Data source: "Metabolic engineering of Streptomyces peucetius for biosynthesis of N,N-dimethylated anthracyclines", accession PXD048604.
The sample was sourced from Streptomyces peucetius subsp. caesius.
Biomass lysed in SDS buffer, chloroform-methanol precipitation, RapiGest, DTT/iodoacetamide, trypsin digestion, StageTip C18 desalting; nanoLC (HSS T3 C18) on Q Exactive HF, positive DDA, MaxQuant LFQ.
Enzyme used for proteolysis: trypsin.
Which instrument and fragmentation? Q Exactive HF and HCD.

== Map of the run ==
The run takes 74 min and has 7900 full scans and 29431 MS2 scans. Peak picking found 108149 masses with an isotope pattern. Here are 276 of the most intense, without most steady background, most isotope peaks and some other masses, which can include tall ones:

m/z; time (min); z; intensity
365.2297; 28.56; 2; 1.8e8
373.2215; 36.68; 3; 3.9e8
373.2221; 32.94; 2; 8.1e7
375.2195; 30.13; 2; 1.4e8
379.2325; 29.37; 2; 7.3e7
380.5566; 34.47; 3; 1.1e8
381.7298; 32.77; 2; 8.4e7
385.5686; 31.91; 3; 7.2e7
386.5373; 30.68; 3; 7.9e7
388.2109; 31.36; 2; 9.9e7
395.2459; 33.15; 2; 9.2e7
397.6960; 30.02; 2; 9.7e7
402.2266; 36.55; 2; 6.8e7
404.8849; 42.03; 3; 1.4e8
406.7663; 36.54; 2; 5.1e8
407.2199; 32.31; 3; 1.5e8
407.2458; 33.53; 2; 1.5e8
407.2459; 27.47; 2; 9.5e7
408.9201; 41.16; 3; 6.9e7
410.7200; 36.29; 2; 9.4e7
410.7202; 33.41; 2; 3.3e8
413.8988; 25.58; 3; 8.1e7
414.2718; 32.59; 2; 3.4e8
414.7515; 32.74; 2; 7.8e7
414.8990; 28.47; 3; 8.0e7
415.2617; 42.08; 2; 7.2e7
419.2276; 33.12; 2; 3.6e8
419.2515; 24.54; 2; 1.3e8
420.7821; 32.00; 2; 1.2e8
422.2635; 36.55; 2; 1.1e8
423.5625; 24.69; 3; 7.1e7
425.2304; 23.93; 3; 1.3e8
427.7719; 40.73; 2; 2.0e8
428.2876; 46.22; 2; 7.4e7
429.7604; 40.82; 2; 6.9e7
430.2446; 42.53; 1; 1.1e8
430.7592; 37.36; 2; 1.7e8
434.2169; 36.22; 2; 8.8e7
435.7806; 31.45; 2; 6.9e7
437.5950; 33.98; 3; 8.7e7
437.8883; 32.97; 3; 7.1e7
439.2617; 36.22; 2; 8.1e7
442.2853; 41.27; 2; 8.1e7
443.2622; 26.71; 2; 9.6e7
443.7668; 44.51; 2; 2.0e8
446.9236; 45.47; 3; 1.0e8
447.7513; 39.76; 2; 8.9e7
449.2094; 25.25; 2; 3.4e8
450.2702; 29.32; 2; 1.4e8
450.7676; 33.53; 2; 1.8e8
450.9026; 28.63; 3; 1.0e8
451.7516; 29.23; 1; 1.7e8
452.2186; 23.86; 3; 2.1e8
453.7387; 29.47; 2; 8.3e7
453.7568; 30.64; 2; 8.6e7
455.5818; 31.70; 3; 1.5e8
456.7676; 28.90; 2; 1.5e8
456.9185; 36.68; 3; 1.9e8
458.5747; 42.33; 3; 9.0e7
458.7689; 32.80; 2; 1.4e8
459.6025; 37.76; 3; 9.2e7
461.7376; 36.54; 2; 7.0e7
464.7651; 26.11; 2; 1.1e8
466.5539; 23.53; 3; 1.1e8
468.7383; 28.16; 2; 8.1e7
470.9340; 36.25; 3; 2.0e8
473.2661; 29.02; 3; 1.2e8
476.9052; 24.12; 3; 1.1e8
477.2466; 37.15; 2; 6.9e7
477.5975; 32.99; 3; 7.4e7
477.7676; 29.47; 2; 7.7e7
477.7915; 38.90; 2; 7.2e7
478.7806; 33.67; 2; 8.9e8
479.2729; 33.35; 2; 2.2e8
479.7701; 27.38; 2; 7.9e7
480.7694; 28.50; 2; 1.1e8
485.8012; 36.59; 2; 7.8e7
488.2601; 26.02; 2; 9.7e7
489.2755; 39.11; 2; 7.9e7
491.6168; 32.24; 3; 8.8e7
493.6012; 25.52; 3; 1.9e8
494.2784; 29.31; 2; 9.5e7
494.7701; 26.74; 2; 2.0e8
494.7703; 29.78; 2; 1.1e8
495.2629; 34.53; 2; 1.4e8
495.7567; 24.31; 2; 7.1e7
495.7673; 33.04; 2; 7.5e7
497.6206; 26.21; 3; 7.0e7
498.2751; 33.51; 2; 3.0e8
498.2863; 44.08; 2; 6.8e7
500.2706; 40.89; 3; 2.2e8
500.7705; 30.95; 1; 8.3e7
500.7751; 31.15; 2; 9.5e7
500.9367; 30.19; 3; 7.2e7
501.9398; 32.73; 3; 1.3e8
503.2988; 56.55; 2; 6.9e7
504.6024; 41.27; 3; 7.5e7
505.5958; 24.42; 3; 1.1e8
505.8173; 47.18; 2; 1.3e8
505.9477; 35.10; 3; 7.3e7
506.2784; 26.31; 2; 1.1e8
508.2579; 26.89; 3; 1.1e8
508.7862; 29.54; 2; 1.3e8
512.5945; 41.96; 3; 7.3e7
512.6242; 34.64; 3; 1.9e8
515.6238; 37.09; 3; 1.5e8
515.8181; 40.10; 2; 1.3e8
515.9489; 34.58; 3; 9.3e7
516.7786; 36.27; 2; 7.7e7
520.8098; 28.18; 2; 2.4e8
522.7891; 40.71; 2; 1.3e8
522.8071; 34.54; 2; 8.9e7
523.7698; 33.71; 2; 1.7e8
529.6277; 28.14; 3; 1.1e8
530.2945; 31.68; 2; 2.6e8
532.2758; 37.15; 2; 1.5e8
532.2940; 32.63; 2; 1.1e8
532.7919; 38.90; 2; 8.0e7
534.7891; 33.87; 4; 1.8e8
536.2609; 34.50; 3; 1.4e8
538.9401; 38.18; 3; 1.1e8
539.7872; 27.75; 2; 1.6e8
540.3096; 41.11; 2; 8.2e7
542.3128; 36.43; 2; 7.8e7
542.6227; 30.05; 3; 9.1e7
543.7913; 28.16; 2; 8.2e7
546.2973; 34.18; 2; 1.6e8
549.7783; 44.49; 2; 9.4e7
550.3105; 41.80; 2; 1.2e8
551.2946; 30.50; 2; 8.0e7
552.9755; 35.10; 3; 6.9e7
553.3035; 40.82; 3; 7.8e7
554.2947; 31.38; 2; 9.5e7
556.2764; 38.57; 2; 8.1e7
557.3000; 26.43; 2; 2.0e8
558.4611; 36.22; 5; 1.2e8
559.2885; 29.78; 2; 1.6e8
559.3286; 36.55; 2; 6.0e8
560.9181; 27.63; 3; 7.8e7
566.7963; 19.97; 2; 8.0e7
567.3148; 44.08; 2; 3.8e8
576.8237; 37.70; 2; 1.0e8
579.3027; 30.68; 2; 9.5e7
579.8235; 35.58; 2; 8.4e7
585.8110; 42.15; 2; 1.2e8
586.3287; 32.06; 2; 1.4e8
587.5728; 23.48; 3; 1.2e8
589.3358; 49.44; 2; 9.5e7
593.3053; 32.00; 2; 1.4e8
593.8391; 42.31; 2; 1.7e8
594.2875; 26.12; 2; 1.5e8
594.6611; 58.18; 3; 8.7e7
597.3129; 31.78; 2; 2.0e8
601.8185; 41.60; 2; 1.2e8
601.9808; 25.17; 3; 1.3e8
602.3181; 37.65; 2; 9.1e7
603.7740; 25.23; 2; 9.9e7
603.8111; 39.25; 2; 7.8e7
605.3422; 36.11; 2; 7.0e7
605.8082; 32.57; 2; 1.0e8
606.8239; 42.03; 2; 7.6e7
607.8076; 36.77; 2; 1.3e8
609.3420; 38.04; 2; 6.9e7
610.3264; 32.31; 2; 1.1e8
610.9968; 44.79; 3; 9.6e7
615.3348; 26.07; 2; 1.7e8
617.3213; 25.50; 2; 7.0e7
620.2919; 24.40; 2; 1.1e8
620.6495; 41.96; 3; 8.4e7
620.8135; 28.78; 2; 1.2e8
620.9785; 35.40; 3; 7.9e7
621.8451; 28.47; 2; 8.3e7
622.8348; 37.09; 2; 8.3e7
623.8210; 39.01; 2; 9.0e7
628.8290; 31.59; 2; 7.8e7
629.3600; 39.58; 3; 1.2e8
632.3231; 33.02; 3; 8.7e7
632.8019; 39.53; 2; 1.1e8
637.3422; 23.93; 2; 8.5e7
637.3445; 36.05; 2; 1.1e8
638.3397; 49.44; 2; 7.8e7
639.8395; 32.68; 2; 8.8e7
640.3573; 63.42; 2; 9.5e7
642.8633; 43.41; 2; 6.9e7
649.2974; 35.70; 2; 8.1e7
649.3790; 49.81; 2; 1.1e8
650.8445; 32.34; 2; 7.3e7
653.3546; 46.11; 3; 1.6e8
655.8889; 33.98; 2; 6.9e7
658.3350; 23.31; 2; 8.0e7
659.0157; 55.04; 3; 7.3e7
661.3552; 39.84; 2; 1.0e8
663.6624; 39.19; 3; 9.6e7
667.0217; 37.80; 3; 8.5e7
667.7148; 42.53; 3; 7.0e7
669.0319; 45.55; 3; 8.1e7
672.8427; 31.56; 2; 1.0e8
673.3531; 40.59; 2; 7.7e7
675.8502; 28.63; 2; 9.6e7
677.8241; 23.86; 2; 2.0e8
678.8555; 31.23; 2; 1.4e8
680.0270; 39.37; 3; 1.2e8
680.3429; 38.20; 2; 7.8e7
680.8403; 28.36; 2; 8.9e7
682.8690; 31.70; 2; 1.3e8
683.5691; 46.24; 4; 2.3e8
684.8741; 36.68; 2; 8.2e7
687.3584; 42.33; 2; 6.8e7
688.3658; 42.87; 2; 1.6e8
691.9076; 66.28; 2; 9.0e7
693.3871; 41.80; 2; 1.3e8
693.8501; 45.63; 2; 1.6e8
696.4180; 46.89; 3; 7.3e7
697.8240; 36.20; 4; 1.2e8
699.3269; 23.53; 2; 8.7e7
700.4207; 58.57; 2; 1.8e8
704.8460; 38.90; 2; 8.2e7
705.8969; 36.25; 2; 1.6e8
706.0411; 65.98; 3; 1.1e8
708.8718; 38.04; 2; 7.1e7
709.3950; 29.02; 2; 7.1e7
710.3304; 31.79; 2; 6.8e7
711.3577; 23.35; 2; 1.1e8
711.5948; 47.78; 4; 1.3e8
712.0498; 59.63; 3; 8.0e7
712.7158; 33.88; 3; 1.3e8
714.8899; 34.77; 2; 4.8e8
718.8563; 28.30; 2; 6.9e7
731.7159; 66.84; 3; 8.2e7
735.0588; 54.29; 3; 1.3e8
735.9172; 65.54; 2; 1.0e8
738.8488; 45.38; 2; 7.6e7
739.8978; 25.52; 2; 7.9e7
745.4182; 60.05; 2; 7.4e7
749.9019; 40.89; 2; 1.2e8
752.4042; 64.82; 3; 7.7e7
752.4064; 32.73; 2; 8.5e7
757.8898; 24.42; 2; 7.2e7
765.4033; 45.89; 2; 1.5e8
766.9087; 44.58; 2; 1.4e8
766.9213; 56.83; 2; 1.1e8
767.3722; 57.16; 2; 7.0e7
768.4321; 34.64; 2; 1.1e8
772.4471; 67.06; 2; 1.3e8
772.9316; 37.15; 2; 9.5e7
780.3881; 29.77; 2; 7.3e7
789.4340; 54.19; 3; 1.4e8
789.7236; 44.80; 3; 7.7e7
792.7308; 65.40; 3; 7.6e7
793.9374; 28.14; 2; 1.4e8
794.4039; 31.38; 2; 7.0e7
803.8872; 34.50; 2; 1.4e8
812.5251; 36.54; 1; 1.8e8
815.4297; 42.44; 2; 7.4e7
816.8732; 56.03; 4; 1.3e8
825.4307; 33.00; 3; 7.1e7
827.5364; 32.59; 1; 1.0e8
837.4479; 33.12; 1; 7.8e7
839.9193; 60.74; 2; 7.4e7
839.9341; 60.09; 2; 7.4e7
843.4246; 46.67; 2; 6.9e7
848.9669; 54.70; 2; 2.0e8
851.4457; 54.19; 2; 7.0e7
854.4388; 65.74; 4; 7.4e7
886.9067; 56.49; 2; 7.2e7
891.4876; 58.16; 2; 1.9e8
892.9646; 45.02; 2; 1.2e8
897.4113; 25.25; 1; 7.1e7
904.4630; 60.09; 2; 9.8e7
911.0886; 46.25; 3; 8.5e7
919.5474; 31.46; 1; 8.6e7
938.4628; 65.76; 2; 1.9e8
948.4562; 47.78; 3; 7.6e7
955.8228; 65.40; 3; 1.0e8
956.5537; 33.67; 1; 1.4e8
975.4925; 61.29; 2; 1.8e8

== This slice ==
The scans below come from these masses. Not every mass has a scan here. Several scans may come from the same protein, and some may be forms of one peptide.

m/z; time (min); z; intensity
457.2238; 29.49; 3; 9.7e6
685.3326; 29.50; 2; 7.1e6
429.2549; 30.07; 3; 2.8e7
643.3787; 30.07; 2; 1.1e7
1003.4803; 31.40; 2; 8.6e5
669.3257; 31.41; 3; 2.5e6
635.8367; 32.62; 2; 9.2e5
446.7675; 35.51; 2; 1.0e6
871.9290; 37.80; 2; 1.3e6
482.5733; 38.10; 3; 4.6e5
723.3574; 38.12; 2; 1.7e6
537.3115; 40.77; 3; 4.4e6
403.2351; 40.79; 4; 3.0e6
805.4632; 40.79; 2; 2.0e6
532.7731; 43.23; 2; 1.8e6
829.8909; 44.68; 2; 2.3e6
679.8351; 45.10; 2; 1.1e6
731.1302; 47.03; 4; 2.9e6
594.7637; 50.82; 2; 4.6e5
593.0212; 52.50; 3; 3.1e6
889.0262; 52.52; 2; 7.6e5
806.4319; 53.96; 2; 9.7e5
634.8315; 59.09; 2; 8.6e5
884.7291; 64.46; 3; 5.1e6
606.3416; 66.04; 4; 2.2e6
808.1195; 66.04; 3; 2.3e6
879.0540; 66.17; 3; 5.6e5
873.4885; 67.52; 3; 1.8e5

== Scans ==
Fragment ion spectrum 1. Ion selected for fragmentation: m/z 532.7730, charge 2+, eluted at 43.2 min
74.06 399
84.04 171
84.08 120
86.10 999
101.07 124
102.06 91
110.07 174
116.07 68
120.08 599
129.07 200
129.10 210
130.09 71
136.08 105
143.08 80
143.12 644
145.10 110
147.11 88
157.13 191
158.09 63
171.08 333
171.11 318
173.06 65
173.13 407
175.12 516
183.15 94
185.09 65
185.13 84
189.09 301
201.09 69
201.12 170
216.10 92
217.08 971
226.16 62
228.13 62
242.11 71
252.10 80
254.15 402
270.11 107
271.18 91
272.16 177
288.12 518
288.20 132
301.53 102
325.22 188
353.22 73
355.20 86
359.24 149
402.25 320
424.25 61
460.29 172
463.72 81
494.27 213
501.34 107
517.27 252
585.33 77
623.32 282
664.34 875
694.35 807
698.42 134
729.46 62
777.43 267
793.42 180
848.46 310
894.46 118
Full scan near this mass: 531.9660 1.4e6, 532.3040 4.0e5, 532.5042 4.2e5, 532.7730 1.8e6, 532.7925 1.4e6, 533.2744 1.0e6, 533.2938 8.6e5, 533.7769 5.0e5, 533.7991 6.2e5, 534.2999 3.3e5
Fragment assignments: immonium L/I 86.10; b2 217.08; immonium F 120.08; b3 288.12; y1 175.12; a1 74.06; y8 848.46; a2 189.09; y7 777.43; immonium E-H2O 84.04; b3-H2O 270.11; immonium E 102.06; y1-NH3 158.09
Matches:
#1 TDAAFLAEAR, probability 30%
Probable co-eluting peptide: GLTVAEFTAR/2 at m/z 532.79, with b2 171.11; b3 272.16; y4 494.27; y5 623.32; y6 694.35; y7 793.42; y8 894.46

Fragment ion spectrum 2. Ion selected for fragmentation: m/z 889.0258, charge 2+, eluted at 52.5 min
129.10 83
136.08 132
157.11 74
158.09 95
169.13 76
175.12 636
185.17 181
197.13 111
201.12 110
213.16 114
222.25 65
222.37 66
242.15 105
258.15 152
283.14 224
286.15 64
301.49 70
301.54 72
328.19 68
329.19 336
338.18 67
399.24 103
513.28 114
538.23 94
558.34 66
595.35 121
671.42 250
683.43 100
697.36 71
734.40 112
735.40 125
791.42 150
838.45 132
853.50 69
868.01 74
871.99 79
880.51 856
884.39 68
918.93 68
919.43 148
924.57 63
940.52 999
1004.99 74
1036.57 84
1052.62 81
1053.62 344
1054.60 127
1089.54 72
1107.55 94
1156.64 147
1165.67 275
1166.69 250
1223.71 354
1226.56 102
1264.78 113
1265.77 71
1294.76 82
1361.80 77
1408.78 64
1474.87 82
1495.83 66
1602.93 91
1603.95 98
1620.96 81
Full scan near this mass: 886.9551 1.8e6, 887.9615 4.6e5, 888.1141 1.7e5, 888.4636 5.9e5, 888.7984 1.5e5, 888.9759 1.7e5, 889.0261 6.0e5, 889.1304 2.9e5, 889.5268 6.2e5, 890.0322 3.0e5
Fragment assignments: precursor-NH3++ 880.51; y1 175.12; b10 1165.67; y5-NH3 595.35; b4 513.28; y11 1264.78; y3-NH3 399.24; y6 683.43; b14 M+1 1603.95; y1-NH3 158.09; b14 1602.93; b13 1474.87; y14 1620.96; y9 1052.62; b12 1361.80; y1-H2O 157.11; b7 853.50; y2-NH3 286.15; y8 924.57
Matches:
#1 RLNEVIQQIAPVLQR, probability 99%

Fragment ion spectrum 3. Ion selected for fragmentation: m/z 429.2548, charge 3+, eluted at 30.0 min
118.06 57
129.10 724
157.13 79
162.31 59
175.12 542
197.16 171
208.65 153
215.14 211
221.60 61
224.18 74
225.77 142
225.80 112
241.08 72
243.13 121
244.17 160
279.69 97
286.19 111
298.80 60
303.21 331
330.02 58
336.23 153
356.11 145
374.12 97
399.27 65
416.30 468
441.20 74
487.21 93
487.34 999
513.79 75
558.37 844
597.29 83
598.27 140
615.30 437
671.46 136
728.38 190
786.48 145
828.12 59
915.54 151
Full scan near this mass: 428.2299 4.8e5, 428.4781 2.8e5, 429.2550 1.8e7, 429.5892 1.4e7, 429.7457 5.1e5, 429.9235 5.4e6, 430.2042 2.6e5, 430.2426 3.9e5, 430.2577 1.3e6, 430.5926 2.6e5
Fragment assignments: y4 487.34; y5 558.37; y1 175.12; y3 416.30; b5 615.30; y2 303.21; internal LE-CO 215.14; b6 728.38; y4++ 244.17; y3++ 208.65; y6++ 336.23; internal EED-H2O 356.11; y7 786.48; b5-NH3 598.27; y6 671.46; internal LE 243.13; y2-NH3 286.19; y5++ 279.69; internal EED 374.12; internal LEED 487.21; b5-H2O 597.29; y9-H2O++ 513.79; b2-H2O 224.18; y3-NH3 399.27
Matches:
#1 KLEEDLAAIKR, probability 99%

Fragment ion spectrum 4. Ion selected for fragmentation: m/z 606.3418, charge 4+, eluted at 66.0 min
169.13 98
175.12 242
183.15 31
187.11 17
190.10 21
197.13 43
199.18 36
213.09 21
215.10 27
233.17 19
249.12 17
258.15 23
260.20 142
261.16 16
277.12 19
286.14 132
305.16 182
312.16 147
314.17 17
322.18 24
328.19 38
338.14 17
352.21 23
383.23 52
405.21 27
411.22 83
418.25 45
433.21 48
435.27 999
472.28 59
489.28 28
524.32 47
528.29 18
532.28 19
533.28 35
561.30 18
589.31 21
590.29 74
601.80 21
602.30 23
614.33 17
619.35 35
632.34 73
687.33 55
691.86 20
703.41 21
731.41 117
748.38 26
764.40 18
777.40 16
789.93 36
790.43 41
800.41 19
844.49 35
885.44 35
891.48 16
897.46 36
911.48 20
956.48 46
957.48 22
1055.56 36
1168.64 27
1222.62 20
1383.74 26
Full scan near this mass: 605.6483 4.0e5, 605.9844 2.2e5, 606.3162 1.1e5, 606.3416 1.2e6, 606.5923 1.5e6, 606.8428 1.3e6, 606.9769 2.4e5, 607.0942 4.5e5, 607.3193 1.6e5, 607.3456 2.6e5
Fragment assignments: y2 260.20; b7 731.41; b6 632.34; y4 472.28; y8 956.48; y14++ M+1 790.43; y9 1055.56; y14++ 789.93; b8 844.49; y7 885.44; y5 619.35; y10 1168.64; y6 748.38; a7 703.41; y12++ 691.86; b6-H2O 614.33
Matches:
#1 AKGVEFVLPVDVLVAHEFPDLK, probability 99%

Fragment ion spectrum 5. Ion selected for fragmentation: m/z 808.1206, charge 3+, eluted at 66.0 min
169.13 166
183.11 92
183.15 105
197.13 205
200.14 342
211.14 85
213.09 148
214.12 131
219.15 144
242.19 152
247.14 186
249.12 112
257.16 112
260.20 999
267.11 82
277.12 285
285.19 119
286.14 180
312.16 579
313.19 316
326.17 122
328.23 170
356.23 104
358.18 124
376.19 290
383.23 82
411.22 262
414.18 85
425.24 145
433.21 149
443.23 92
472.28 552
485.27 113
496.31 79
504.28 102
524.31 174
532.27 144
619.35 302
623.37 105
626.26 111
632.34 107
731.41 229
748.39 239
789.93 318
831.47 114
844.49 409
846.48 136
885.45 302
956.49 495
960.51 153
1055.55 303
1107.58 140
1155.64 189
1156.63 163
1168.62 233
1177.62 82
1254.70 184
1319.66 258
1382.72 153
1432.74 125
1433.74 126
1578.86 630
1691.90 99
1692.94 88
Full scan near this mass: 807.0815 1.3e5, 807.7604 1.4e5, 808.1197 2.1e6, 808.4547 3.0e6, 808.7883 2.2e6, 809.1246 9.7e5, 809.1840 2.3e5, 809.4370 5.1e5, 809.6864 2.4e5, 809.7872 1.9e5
The same neutral mass as scan 4, at another charge and at about the same time. The peaks in common include scan 4's y2, y4, y5, y6, y7, y8, y9 and y14++.
Fragment assignments: y2 260.20; y14 1578.86; internal PVD 312.16; y4 472.28; y8 956.49; b8 844.49; b2 200.14; y14++ 789.93; y9 1055.55; y7 885.45; y5 619.35; internal VEF 376.19; internal EF 277.12; internal PVDV 411.22; y6 748.39; b7 731.41; internal PV 197.13; b11 1155.64; internal FV 247.14; b12 1254.70; internal GVE 286.14; internal PVDVL 524.31; a4 328.23; internal PV-CO 169.13; y2-H2O 242.19; internal GVEF 433.21; internal PD 213.09; internal LPVD 425.24; internal FV-CO 219.15; y15++ 846.48; internal VEF-H2O 358.18; internal PDL 326.17; internal KGV 285.19; b5 485.27; b3 257.16; internal EF-CO 249.12; b6 632.34; internal LP-CO 183.15; b4 356.23; b2-NH3 183.11; y7++ 443.23; internal LP 211.14; internal HEF 414.18; internal HE 267.11
Matches:
#1 AKGVEFVLPVDVLVAHEFPDLK, probability 99%

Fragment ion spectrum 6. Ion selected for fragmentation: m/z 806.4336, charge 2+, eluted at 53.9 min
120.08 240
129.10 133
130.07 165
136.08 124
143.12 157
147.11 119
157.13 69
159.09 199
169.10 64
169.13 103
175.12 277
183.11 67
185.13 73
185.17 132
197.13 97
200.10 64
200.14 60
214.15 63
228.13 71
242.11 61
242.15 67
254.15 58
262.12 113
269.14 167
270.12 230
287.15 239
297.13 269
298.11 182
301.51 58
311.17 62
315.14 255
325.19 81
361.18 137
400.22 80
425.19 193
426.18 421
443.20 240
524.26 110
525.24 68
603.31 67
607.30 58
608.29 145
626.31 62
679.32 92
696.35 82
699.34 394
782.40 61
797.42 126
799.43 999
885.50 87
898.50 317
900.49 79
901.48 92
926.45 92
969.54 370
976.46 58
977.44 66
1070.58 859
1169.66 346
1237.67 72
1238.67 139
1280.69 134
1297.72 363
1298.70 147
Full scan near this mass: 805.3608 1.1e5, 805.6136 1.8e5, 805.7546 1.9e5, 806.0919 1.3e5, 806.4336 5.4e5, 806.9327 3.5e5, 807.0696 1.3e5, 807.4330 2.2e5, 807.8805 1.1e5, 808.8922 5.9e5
Fragment assignments: y7 799.43; y10 1070.58; b3-NH3 426.18; y9 969.54; y12 1297.72; y11 1169.66; y8 898.50; y1 175.12; b2 315.14; b3 443.20; a2 287.15; immonium W 159.09; b3-H2O 425.19; y3 361.18; y12-NH3 1280.69; precursor-H2O++ 797.42; b4-H2O 524.26; internal VP-CO 169.13; internal VP 197.13; b6-H2O 696.35; y7++ 400.22; internal QV 228.13; b4-NH3 525.24; y5 603.31; y7-NH3 782.40; internal QV-CO 200.14
Matches:
#1 QWQVTAVPVLEGER, probability 99%

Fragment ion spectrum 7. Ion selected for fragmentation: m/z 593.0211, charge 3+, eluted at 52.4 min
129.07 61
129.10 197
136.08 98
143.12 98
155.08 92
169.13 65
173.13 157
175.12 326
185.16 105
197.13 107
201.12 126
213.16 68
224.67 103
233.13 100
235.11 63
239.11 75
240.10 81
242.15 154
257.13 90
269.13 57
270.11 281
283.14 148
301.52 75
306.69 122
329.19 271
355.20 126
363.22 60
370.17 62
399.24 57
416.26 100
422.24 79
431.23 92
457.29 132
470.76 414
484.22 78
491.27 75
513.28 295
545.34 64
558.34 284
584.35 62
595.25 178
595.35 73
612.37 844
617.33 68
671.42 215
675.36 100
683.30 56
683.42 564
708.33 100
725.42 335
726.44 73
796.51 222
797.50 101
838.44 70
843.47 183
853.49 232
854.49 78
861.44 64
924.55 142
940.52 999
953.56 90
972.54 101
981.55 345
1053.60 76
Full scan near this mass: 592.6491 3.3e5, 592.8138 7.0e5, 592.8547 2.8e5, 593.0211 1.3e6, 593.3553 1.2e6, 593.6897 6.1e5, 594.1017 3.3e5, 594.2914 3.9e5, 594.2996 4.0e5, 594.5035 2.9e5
The same neutral mass as scan 2, at another charge and at about the same time. Recurring here: that scan's b4, b7, y1, y6 and y8.
Fragment assignments: y5 612.37; y6 683.42; b8 981.55; b6 725.42; y1 175.12; b4 513.28; b7 853.49; y7 796.51; y8 924.55; y5++ 306.69; y3 416.26; a8 953.56; b8++ 491.27; y5-NH3 595.35; b6++ 363.22; y3-NH3 399.24
Matches:
#1 RLNEVIQQIAPVLQR, probability 99%

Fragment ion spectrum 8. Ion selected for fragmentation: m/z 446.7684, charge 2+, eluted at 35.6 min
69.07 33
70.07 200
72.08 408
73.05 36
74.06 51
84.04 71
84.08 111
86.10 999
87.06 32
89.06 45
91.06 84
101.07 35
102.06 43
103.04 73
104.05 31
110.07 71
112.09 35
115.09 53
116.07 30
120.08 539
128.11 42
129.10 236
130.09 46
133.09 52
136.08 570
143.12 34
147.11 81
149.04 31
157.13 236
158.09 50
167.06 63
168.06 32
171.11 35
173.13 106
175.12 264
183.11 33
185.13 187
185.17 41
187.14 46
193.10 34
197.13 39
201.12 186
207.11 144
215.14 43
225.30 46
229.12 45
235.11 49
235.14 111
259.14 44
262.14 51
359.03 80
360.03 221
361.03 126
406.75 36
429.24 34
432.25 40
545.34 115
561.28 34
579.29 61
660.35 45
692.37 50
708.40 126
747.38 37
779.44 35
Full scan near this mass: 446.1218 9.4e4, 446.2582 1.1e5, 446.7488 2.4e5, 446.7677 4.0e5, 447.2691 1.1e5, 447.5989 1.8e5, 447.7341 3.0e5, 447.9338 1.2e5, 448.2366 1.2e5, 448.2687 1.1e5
Fragment assignments: immonium L/I 86.10; immonium Y 136.08; immonium V 72.08; y1 175.12; a2 157.13; b2 185.13; internal AY-CO 207.11; y6 708.40; y5 545.34; immonium T 74.06; y1-NH3 158.09; internal AY 235.11; internal IT-CO 187.14; y2-NH3 259.14; internal IT 215.14; internal IT-H2O 197.13; immonium R-NH3 112.09; internal GI 171.11; y7 779.44; internal GI-CO 143.12
Matches:
#1 LAYVGITR, probability 55%

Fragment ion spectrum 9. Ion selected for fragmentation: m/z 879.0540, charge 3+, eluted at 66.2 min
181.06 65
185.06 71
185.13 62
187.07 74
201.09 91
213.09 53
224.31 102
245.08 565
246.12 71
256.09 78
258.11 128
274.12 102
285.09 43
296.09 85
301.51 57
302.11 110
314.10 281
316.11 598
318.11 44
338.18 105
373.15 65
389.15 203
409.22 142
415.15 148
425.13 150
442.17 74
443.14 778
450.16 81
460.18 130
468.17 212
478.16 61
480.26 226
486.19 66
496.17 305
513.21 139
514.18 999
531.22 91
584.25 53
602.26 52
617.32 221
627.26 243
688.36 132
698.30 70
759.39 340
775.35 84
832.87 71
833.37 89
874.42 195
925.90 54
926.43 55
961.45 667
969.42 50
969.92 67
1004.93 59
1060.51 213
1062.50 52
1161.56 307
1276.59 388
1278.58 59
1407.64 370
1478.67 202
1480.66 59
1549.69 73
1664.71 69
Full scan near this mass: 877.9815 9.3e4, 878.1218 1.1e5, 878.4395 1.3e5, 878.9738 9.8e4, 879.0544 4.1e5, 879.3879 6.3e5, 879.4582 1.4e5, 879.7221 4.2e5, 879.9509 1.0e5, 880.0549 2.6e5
Fragment assignments: b5 514.18; b4 443.14; y9 961.45; internal DEA 316.11; internal DE 245.08; y12 1276.59; y13 1407.64; y7 759.39; y11 1161.56; b5-H2O 496.17; b3 314.10; b6 627.26; y4 480.26; y5 617.32; y10 1060.51; internal SWD 389.15; y14 1478.67; y8 874.42; b4-H2O 425.13; a4 415.15; y3 409.22; y6 688.36; internal ASWD 460.18; internal DAA 258.11; internal WD 302.11; y2 338.18; internal SW 274.12; internal EA 201.09; y16++ M+1 833.37; b3-H2O 296.09; y15++ 775.35; internal DA 187.07; y15 1549.69; internal SW-CO 246.12; y16++ 832.87; b7 698.30; y16 1664.71; y18++ M+1 969.92; b2-H2O 181.06; internal WDA 373.15; internal AL 185.13; y19++ 1004.93; y17++ 925.90; y18++ 969.42; internal AMD 318.11
Matches:
#1 (-17.03)-QSDEALASWDAAMDTVSDAAHAAYR, probability 99%

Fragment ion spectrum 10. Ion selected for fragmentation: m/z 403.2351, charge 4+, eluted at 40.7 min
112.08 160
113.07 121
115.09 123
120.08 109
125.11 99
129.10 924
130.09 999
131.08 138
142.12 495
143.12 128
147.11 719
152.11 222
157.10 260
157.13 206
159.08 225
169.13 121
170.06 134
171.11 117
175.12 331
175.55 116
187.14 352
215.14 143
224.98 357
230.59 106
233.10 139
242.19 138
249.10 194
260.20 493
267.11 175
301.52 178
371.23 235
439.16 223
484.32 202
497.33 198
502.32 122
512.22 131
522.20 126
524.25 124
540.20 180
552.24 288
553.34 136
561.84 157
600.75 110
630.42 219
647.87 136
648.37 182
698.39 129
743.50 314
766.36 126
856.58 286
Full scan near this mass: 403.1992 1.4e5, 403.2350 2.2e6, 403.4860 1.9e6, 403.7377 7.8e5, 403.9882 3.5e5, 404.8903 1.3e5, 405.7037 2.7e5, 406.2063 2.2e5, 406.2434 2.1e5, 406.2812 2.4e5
Fragment assignments: y1-NH3 130.09; y1-H2O 129.10; y1 147.11; y2 260.20; a2 187.14; y6 743.50; y7 856.58; y3-H2O 371.23; internal TG 159.08; y5 630.42; y4-H2O 484.32; y8++ 497.33; internal EH-H2O 249.10; y11++ M+1 648.37; internal EH 267.11; y9++ 561.84; b2 215.14; y2-H2O 242.19; internal TG-CO 131.08; y11++ 647.87; y9-NH3++ 553.34; y12++ 698.39; y4 502.32
Matches:
#1 LTTGDEHIIKIELK, probability 99%

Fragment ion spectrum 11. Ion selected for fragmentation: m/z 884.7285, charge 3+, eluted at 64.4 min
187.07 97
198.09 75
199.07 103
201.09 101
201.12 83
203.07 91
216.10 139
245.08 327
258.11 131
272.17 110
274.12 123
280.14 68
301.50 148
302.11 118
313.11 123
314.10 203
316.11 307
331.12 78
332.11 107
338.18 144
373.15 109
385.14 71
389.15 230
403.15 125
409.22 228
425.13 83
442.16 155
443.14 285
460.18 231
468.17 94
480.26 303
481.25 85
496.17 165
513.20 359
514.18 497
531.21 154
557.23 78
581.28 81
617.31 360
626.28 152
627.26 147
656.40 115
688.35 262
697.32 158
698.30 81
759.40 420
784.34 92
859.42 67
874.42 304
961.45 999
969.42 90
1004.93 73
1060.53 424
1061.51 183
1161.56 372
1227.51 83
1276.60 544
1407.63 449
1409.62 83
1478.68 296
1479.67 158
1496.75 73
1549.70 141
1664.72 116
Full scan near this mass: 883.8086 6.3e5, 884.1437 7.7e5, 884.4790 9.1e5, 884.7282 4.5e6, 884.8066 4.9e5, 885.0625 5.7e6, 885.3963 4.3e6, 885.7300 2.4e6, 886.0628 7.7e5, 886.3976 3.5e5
Compared with scan 9, the neutral mass is about 17.02 Da heavier. Shared peaks include that scan's y11, y12, y13, y14, y15, y16, y18++ and y19++. Moved by the same mass: that scan's b3 to 331.12, b5 to 531.21.
Fragment assignments: y9 961.45; y12 1276.60; b5-NH3 514.18; y13 1407.63; y10 1060.53; y7 759.40; y11 1161.56; y5 617.31; b5-H2O 513.20; internal DE 245.08; internal DEA 316.11; y8 874.42; y4 480.26; y14 1478.68; b4-NH3 443.14; y6 688.35; internal ASWD 460.18; internal SWD 389.15; y3 409.22; b3-NH3 314.10; b7-H2O 697.32; b4-H2O 442.16; b5 531.21; b6-H2O 626.28; b6-NH3 627.26; y2 338.18; y15 1549.70; b2 216.10; internal DAA 258.11; internal SDEA 403.15; b3-H2O 313.11; internal SW 274.12; internal WD 302.11; y16 1664.72; internal WDA 373.15; internal SDE 332.11; b2-NH3 199.07; internal EA 201.09; internal DA 187.07; b8-H2O 784.34; internal SD 203.07; y18++ 969.42; b12-H2O 1227.51; internal TV 201.12; y11++ 581.28; b7-NH3 698.30; b3 331.12; b2-H2O 198.09; y19++ 1004.93; internal AAH 280.14
Matches:
#1 QSDEALASWDAAMDTVSDAAHAAYR, probability 99%

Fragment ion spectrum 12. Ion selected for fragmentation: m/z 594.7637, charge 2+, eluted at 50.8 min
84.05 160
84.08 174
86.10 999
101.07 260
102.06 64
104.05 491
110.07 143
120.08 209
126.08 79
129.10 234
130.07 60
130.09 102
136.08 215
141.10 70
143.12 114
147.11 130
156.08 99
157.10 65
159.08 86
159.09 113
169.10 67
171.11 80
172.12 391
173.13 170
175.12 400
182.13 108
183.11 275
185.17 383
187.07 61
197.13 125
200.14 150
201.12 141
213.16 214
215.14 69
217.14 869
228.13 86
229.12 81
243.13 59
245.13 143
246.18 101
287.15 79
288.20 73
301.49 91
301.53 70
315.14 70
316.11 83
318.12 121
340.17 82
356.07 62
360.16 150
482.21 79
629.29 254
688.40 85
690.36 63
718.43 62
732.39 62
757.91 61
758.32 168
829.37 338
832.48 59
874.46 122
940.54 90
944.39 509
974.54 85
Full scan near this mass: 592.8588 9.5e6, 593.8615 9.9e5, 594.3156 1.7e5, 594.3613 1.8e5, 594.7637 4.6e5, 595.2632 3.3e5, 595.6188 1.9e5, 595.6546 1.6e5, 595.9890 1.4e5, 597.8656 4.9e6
Fragment assignments: immonium L/I 86.10; a2 217.14; y7 944.39; immonium M 104.05; y1 175.12; y6 829.37; y4 629.29; immonium F 120.08; y5 758.32; immonium E-H2O 84.05; b3 360.16; b2 245.13; internal LD-CO 201.12; y2-NH3 318.12; internal DA-CO 159.08; internal DAE 316.11; internal LD 229.12; y3 482.21; y4++ 315.14; immonium E 102.06; internal DA 187.07
Matches:
#1 MLDAEFFC(+57.02)R, probability 99%

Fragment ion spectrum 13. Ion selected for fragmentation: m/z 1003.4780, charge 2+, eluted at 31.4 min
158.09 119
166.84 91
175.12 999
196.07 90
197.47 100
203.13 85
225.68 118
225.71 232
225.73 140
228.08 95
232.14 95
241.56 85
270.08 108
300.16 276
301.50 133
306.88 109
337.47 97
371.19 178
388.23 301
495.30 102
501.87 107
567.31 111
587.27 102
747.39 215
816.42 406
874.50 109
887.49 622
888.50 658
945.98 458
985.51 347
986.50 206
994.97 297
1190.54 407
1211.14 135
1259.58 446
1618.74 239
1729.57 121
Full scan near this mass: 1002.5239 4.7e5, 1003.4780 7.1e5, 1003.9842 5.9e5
Fragment assignments: y1 175.12; y19++ 945.98; y13 1259.58; b12 1190.54; y8 816.42; y4 388.23; precursor-NH3++ 994.97; b3 300.16; b16 1618.74; b7 747.39; b4 371.19; y1-NH3 158.09
Matches:
#1 DAIAYGRPGSSDAEVEAAAR, probability 90%

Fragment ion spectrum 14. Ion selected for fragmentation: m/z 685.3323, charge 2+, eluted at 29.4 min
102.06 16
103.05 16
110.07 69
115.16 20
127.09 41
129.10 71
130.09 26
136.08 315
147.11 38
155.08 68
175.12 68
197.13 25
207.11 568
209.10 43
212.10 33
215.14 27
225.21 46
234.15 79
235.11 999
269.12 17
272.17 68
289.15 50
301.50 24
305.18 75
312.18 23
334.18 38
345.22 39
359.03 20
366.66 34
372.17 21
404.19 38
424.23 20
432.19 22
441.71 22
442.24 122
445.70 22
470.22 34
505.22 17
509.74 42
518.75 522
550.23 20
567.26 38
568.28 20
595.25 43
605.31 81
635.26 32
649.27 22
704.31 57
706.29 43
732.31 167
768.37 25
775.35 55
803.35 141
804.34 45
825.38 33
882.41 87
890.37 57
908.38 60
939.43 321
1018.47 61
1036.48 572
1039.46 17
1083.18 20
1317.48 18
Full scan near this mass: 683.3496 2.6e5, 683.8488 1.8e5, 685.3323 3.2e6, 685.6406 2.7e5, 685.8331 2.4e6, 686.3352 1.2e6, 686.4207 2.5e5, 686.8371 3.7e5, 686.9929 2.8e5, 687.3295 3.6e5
Fragment assignments: b2 235.11; y10 1036.48; a2 207.11; y10++ 518.75; y9 939.43; immonium Y 136.08; y4 442.24; y8 882.41; y5 605.31; y2 234.15; y3 305.18; y1-H2O 129.10; immonium H 110.07; internal PG 155.08; y10-H2O 1018.47; internal HA 209.10; internal PGGGYY 595.25; y10-H2O++ 509.74; internal PG-CO 127.09; y7-H2O++ 404.19; b3 334.18; y1 147.11; y9++ 470.22; internal PGG 212.10; y7 825.38; y1-NH3 130.09; internal VP 197.13; y6 768.37; y8++ 441.71; internal PGGGY 432.19; internal YHA 372.17; y4-H2O 424.23; y11++ 568.28; internal PGGG 269.12
Matches:
#1 YAVPGGGYYHASK, probability 99%

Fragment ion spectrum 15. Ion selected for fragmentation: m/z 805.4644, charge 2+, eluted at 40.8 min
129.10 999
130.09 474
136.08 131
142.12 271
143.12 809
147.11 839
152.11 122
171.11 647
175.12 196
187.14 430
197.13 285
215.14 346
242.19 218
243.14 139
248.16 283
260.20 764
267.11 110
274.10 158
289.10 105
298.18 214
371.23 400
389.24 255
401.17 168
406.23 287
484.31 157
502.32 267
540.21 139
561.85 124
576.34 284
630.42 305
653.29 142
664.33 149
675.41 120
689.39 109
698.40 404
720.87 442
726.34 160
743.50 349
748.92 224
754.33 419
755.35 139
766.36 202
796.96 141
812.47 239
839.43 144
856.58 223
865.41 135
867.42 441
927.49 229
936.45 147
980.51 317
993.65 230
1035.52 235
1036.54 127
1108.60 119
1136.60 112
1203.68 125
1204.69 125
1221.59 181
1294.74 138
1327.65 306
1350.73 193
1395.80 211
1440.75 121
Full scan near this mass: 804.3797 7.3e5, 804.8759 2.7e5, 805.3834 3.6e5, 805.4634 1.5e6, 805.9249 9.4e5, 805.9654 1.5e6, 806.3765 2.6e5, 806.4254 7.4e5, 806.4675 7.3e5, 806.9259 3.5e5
Same neutral mass as scan 10, in a different charge state and at about the same time. Shared peaks include that scan's y1, y2, y4, y5, y6, y7, y9++ and y12++.
Fragment assignments: y1-H2O 129.10; y1 147.11; y2 260.20; y1-NH3 130.09; b8 867.42; a2 187.14; b7 754.33; y12++ 698.40; y3-H2O 371.23; y6 743.50; b2 215.14; b9 980.51; y5 630.42; b2-H2O 197.13; y4 502.32; y3 389.24; y8 993.65; y13++ 748.92; y7 856.58; y2-H2O 242.19; b3-H2O 298.18; y12 1395.80; b12 1350.73; a7 726.34; internal TGD 274.10; y4-H2O 484.31; a8 839.43; precursor-NH3++ 796.96; internal IE 243.14; y11 1294.74; b11-H2O M+1 1204.69; b11-H2O 1203.68; y9++ 561.85; b10 1108.60; internal EH 267.11; y12-H2O++ 689.39
Matches:
#1 LTTGDEHIIKIELK, probability 99%
Probable co-eluting peptide: AVLGDDLDHVAVSATK/2 at m/z 805.92, with b2 171.11; y2 248.16; y4 406.23; y6 576.34; y7 675.41; y9 927.49; b10 1035.52; y13 1327.65

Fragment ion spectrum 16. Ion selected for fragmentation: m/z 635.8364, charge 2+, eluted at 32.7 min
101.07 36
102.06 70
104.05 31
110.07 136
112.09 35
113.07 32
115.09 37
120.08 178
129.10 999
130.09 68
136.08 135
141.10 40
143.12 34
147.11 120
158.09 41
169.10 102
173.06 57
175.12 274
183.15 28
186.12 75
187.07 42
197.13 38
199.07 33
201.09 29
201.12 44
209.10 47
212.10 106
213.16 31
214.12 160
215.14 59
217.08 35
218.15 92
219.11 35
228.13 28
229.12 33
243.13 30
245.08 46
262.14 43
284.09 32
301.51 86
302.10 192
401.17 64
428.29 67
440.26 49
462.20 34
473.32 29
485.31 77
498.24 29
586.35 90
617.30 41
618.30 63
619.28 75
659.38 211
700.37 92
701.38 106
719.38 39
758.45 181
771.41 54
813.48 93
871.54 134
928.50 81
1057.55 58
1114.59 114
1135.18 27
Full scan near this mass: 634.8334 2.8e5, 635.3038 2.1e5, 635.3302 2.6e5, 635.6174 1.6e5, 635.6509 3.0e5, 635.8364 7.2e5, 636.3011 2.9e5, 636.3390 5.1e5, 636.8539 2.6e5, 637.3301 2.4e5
Fragment assignments: no assignments
Matches: unidentified

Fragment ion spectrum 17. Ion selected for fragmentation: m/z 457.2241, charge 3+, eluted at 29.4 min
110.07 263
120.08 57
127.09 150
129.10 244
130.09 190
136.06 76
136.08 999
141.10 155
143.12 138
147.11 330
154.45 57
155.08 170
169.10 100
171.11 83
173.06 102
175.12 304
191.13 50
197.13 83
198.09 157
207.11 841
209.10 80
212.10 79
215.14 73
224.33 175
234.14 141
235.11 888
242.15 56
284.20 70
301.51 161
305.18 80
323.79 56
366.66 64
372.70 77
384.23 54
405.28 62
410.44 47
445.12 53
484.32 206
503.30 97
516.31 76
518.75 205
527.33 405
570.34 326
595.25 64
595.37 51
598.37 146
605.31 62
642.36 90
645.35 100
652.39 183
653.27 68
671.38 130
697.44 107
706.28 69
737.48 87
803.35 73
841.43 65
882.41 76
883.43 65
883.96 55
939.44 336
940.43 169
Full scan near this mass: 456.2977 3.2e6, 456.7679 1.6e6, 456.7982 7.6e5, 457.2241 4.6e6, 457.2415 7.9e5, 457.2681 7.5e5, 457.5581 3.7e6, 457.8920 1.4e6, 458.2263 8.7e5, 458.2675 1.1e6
Same neutral mass as scan 14, at another charge and at about the same time. Shared peaks include scan 14's b2, y1, y2, y3, y5, y8, y9 and y10++.
Fragment assignments: immonium Y 136.08; b2 235.11; a2 207.11; y9 939.44; y1 147.11; immonium H 110.07; y1-H2O 129.10; y10++ 518.75; y1-NH3 130.09; internal PG 155.08; internal PG-CO 127.09; y2 234.14; internal AV-CO 143.12; internal AV 171.11; internal VP 197.13; y3 305.18; internal HA 209.10; internal PGG 212.10; y8 882.41; internal PGGGYY 595.25; y5 605.31
Matches:
#1 YAVPGGGYYHASK, probability 99%

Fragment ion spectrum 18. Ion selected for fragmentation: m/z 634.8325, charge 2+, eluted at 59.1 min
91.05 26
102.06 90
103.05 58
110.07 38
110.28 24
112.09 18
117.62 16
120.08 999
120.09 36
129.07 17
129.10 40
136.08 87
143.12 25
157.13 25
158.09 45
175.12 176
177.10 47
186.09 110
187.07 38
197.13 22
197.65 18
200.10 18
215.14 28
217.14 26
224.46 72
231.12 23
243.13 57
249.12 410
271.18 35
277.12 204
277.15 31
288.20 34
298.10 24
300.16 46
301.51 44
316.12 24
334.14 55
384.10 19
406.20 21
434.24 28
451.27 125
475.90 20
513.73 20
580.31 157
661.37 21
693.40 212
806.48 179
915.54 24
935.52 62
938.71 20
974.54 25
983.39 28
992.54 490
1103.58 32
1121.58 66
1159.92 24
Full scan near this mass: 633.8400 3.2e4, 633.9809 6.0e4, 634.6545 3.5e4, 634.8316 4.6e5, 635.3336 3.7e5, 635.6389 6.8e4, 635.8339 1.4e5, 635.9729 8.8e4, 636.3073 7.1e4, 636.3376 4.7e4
Fragment assignments: immonium F 120.08; y8 992.54; a2 249.12; y5 693.40; b2 277.12; y6 806.48; y1 175.12; y4 580.31; y3 451.27; immonium E 102.06; immonium Y 136.08; y9 1121.58; y7 935.52; internal EL 243.13; b3 334.14; internal GEL 300.16; y1-NH3 158.09; internal EG 187.07; y2-NH3 271.18; y2 288.20; y9-H2O 1103.58; internal EL-CO 215.14; y3-NH3 434.24; internal EGE-H2O 298.10; internal EGE 316.12; immonium R-NH3 112.09
Matches:
#1 FEGELLEYLR, probability 99%

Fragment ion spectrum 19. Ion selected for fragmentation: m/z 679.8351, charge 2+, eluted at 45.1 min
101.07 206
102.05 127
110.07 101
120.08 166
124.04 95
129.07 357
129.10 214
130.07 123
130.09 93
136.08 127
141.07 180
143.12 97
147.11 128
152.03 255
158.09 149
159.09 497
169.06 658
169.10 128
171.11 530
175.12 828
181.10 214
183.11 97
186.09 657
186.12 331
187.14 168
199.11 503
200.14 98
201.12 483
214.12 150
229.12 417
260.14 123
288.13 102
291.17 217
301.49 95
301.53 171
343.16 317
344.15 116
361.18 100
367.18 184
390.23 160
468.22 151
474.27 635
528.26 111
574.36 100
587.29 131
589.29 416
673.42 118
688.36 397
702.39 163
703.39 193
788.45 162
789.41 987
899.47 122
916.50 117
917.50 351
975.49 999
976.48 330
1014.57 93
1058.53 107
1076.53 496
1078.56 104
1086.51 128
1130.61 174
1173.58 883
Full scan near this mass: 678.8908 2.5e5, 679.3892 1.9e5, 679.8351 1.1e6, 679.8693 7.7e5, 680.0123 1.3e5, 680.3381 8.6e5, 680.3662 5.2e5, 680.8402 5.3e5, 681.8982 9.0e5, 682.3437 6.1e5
Fragment assignments: y8 975.49; y7 789.41; y10 1173.58; y1 175.12; b2-NH3 169.06; b2 186.09; y4 474.27; internal PT-CO 171.11; internal PT 199.11; immonium W 159.09; y9 1076.53; internal TV 201.12; y5 589.29; y6 688.36; internal PT-H2O 181.10; immonium Q 101.07; a2 158.09; y10++ 587.29; internal TW-CO 260.14; y9-H2O 1058.53; internal TW 288.13; y3 361.18; internal TV-H2O 183.11
Matches:
#1 GQPTWTVDLADR, probability 90%
Probable co-eluting peptide: VENVEDVLAVGSK/2 at m/z 679.86, with y1 147.11; b2 229.12; y3 291.17; b3 343.16; y4 390.23; y6 574.36; y7 673.42; y8 788.45; y9 917.50; y11 1130.61

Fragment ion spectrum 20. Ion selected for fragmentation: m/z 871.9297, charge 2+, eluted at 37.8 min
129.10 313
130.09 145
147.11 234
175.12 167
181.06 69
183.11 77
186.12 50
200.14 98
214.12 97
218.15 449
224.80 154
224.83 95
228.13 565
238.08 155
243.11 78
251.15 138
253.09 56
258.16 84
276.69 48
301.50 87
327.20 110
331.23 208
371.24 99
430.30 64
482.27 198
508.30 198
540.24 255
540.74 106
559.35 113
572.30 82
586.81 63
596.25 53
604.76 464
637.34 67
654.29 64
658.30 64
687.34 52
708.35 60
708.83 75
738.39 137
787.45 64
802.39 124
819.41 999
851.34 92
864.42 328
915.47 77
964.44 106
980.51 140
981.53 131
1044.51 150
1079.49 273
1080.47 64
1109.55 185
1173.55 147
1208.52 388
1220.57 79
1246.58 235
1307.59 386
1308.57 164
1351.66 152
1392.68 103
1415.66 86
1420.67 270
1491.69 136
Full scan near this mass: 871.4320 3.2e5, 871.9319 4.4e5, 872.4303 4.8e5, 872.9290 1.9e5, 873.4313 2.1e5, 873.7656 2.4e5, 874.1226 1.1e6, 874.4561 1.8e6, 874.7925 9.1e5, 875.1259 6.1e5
Fragment assignments: no assignments
Matches: unassigned

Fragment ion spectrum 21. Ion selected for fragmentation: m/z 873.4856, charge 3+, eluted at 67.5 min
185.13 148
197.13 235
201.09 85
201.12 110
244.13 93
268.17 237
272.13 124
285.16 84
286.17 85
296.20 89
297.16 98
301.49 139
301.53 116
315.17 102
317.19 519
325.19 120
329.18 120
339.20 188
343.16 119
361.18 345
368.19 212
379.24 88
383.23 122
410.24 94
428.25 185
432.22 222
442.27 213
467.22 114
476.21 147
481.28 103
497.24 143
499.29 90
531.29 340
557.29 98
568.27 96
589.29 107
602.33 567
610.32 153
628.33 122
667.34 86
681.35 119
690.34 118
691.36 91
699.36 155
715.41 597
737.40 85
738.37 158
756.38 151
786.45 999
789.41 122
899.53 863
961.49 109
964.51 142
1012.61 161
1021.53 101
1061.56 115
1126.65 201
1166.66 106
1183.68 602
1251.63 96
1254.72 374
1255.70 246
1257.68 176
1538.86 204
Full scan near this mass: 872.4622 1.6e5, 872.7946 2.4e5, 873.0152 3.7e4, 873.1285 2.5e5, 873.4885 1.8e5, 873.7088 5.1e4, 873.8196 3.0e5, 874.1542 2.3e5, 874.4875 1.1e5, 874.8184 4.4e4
Fragment assignments: y8 786.45; y9 899.53; y12 1183.68; y7 715.41; y6 602.33; y3 317.19; y13 1254.72; y5 531.29; b3-H2O 268.17; internal PV 197.13; y4 432.22; y17 1538.86; y11 1126.65; b4-H2O 339.20; b5 428.25; y10 1012.61; b9-H2O 738.37; b8 699.36; b7-H2O 610.32; b9 756.38; b2 185.13; internal AAE 272.13; b7 628.33; internal PVQ 325.19; b8-H2O 681.35; internal AAAE 343.16; y12-NH3 1166.66; b6-H2O 481.28; internal TAAA 315.17; b15 1251.63; b5-H2O 410.24; internal TAA 244.13; b6 499.29; b3 286.17; internal AE 201.09; internal VQG 285.16
Matches:
#1 ALTAAAEAGPVQGGGLAGNLLALAVDAAR, probability 99%

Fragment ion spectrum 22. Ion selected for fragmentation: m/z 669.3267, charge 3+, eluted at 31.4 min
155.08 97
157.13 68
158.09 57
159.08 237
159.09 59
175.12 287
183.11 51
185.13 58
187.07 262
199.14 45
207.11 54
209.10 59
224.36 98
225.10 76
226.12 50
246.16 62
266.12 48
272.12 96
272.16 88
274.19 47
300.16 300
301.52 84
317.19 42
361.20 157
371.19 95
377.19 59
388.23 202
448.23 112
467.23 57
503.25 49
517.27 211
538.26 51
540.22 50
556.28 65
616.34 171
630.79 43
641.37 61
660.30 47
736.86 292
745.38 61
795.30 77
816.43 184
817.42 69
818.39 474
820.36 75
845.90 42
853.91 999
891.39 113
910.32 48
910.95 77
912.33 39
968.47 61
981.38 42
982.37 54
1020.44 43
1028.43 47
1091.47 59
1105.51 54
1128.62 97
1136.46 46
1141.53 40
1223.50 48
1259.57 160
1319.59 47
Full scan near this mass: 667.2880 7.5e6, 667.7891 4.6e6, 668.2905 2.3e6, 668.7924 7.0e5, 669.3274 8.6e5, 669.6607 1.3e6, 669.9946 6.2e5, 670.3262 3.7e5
Same neutral mass as scan 13, at another charge and at about the same time. The peaks in common include that scan's b3, b4, y1, y4 and y8.
Fragment assignments: y17++ 853.91; y16++ 818.39; b3 300.16; y15++ 736.86; y1 175.12; b2 187.07; a2 159.08; y5 517.27; y4 388.23; y8 816.43; y6 616.34; internal AYGR 448.23; internal PG 155.08; internal EAA 272.12; b4 371.19; a3 272.16; internal AI-CO 157.13; y2 246.16; y7 745.38; internal AI 185.13; y1-NH3 158.09; y11 1105.51; b11++ 538.26; y3 317.19
Matches:
#1 DAIAYGRPGSSDAEVEAAAR, probability 99%

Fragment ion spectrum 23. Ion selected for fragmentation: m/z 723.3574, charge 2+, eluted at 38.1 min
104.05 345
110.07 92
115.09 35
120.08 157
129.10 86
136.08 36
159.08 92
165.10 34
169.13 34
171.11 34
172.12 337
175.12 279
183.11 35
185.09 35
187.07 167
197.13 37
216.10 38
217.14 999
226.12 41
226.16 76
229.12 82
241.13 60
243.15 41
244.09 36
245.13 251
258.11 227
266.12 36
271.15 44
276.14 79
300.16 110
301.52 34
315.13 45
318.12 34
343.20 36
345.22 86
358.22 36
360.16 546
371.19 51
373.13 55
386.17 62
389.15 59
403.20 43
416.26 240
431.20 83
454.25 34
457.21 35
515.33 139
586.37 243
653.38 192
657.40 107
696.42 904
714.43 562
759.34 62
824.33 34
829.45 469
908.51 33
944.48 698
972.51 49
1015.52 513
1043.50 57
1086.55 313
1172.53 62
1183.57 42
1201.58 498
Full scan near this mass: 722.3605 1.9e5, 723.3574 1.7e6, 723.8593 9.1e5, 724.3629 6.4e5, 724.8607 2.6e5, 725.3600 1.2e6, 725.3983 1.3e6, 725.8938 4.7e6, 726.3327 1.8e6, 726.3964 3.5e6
Fragment assignments: a2 217.14; y10 944.48; y8 714.43; b3 360.16; y11 1015.52; y13 1201.58; y9 829.45; immonium M 104.05; y12 1086.55; y1 175.12; b2 245.13; y6 586.37; y4 416.26; internal DAA 258.11; internal DA 187.07; y5 515.33; internal LDA 300.16; y7 657.40; internal DA-CO 159.08; y3 345.22; b4 431.20; internal LD 229.12; b13 1172.53; internal DAAD 373.13; internal LDAA 371.19; internal DGAA 315.13; a4 403.20; y13-H2O 1183.57; internal DGA 244.09; internal AV 171.11
Matches:
#1 MLDAADDGAAVAAVR, probability 99%

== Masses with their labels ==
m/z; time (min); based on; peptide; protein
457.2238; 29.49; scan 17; YAVPGGGYYHASK; -
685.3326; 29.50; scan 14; YAVPGGGYYHASK; -
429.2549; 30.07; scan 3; KLEEDLAAIKR; -
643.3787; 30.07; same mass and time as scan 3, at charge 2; KLEEDLAAIKR; -
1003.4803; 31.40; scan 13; DAIAYGRPGSSDAEVEAAAR; -
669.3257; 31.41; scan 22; DAIAYGRPGSSDAEVEAAAR; -
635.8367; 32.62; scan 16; no label; -
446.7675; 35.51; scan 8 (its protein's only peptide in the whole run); LAYVGITR (uncertain); pcrA, if the peptide is right (rests on one peptide)
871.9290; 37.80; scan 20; no label; -
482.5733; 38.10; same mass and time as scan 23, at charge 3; MLDAADDGAAVAAVR; -
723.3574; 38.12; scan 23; MLDAADDGAAVAAVR; -
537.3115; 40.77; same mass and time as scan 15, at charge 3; LTTGDEHIIKIELK; -
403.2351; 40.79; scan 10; LTTGDEHIIKIELK; -
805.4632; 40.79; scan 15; LTTGDEHIIKIELK; -
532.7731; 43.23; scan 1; TDAAFLAEAR (only a guess); -
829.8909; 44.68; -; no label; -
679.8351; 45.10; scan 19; GQPTWTVDLADR; -
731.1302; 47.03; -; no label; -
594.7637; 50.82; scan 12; MLDAEFFC(+57.02)R; -
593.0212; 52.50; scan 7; RLNEVIQQIAPVLQR; -
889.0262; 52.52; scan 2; RLNEVIQQIAPVLQR; -
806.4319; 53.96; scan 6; QWQVTAVPVLEGER; -
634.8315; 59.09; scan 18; FEGELLEYLR; -
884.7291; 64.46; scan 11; QSDEALASWDAAMDTVSDAAHAAYR; -
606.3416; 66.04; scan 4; AKGVEFVLPVDVLVAHEFPDLK; -
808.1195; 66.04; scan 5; AKGVEFVLPVDVLVAHEFPDLK; -
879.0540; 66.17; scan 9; (-17.03)-QSDEALASWDAAMDTVSDAAHAAYR; -
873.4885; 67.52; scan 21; ALTAAAEAGPVQGGGLAGNLLALAVDAAR; -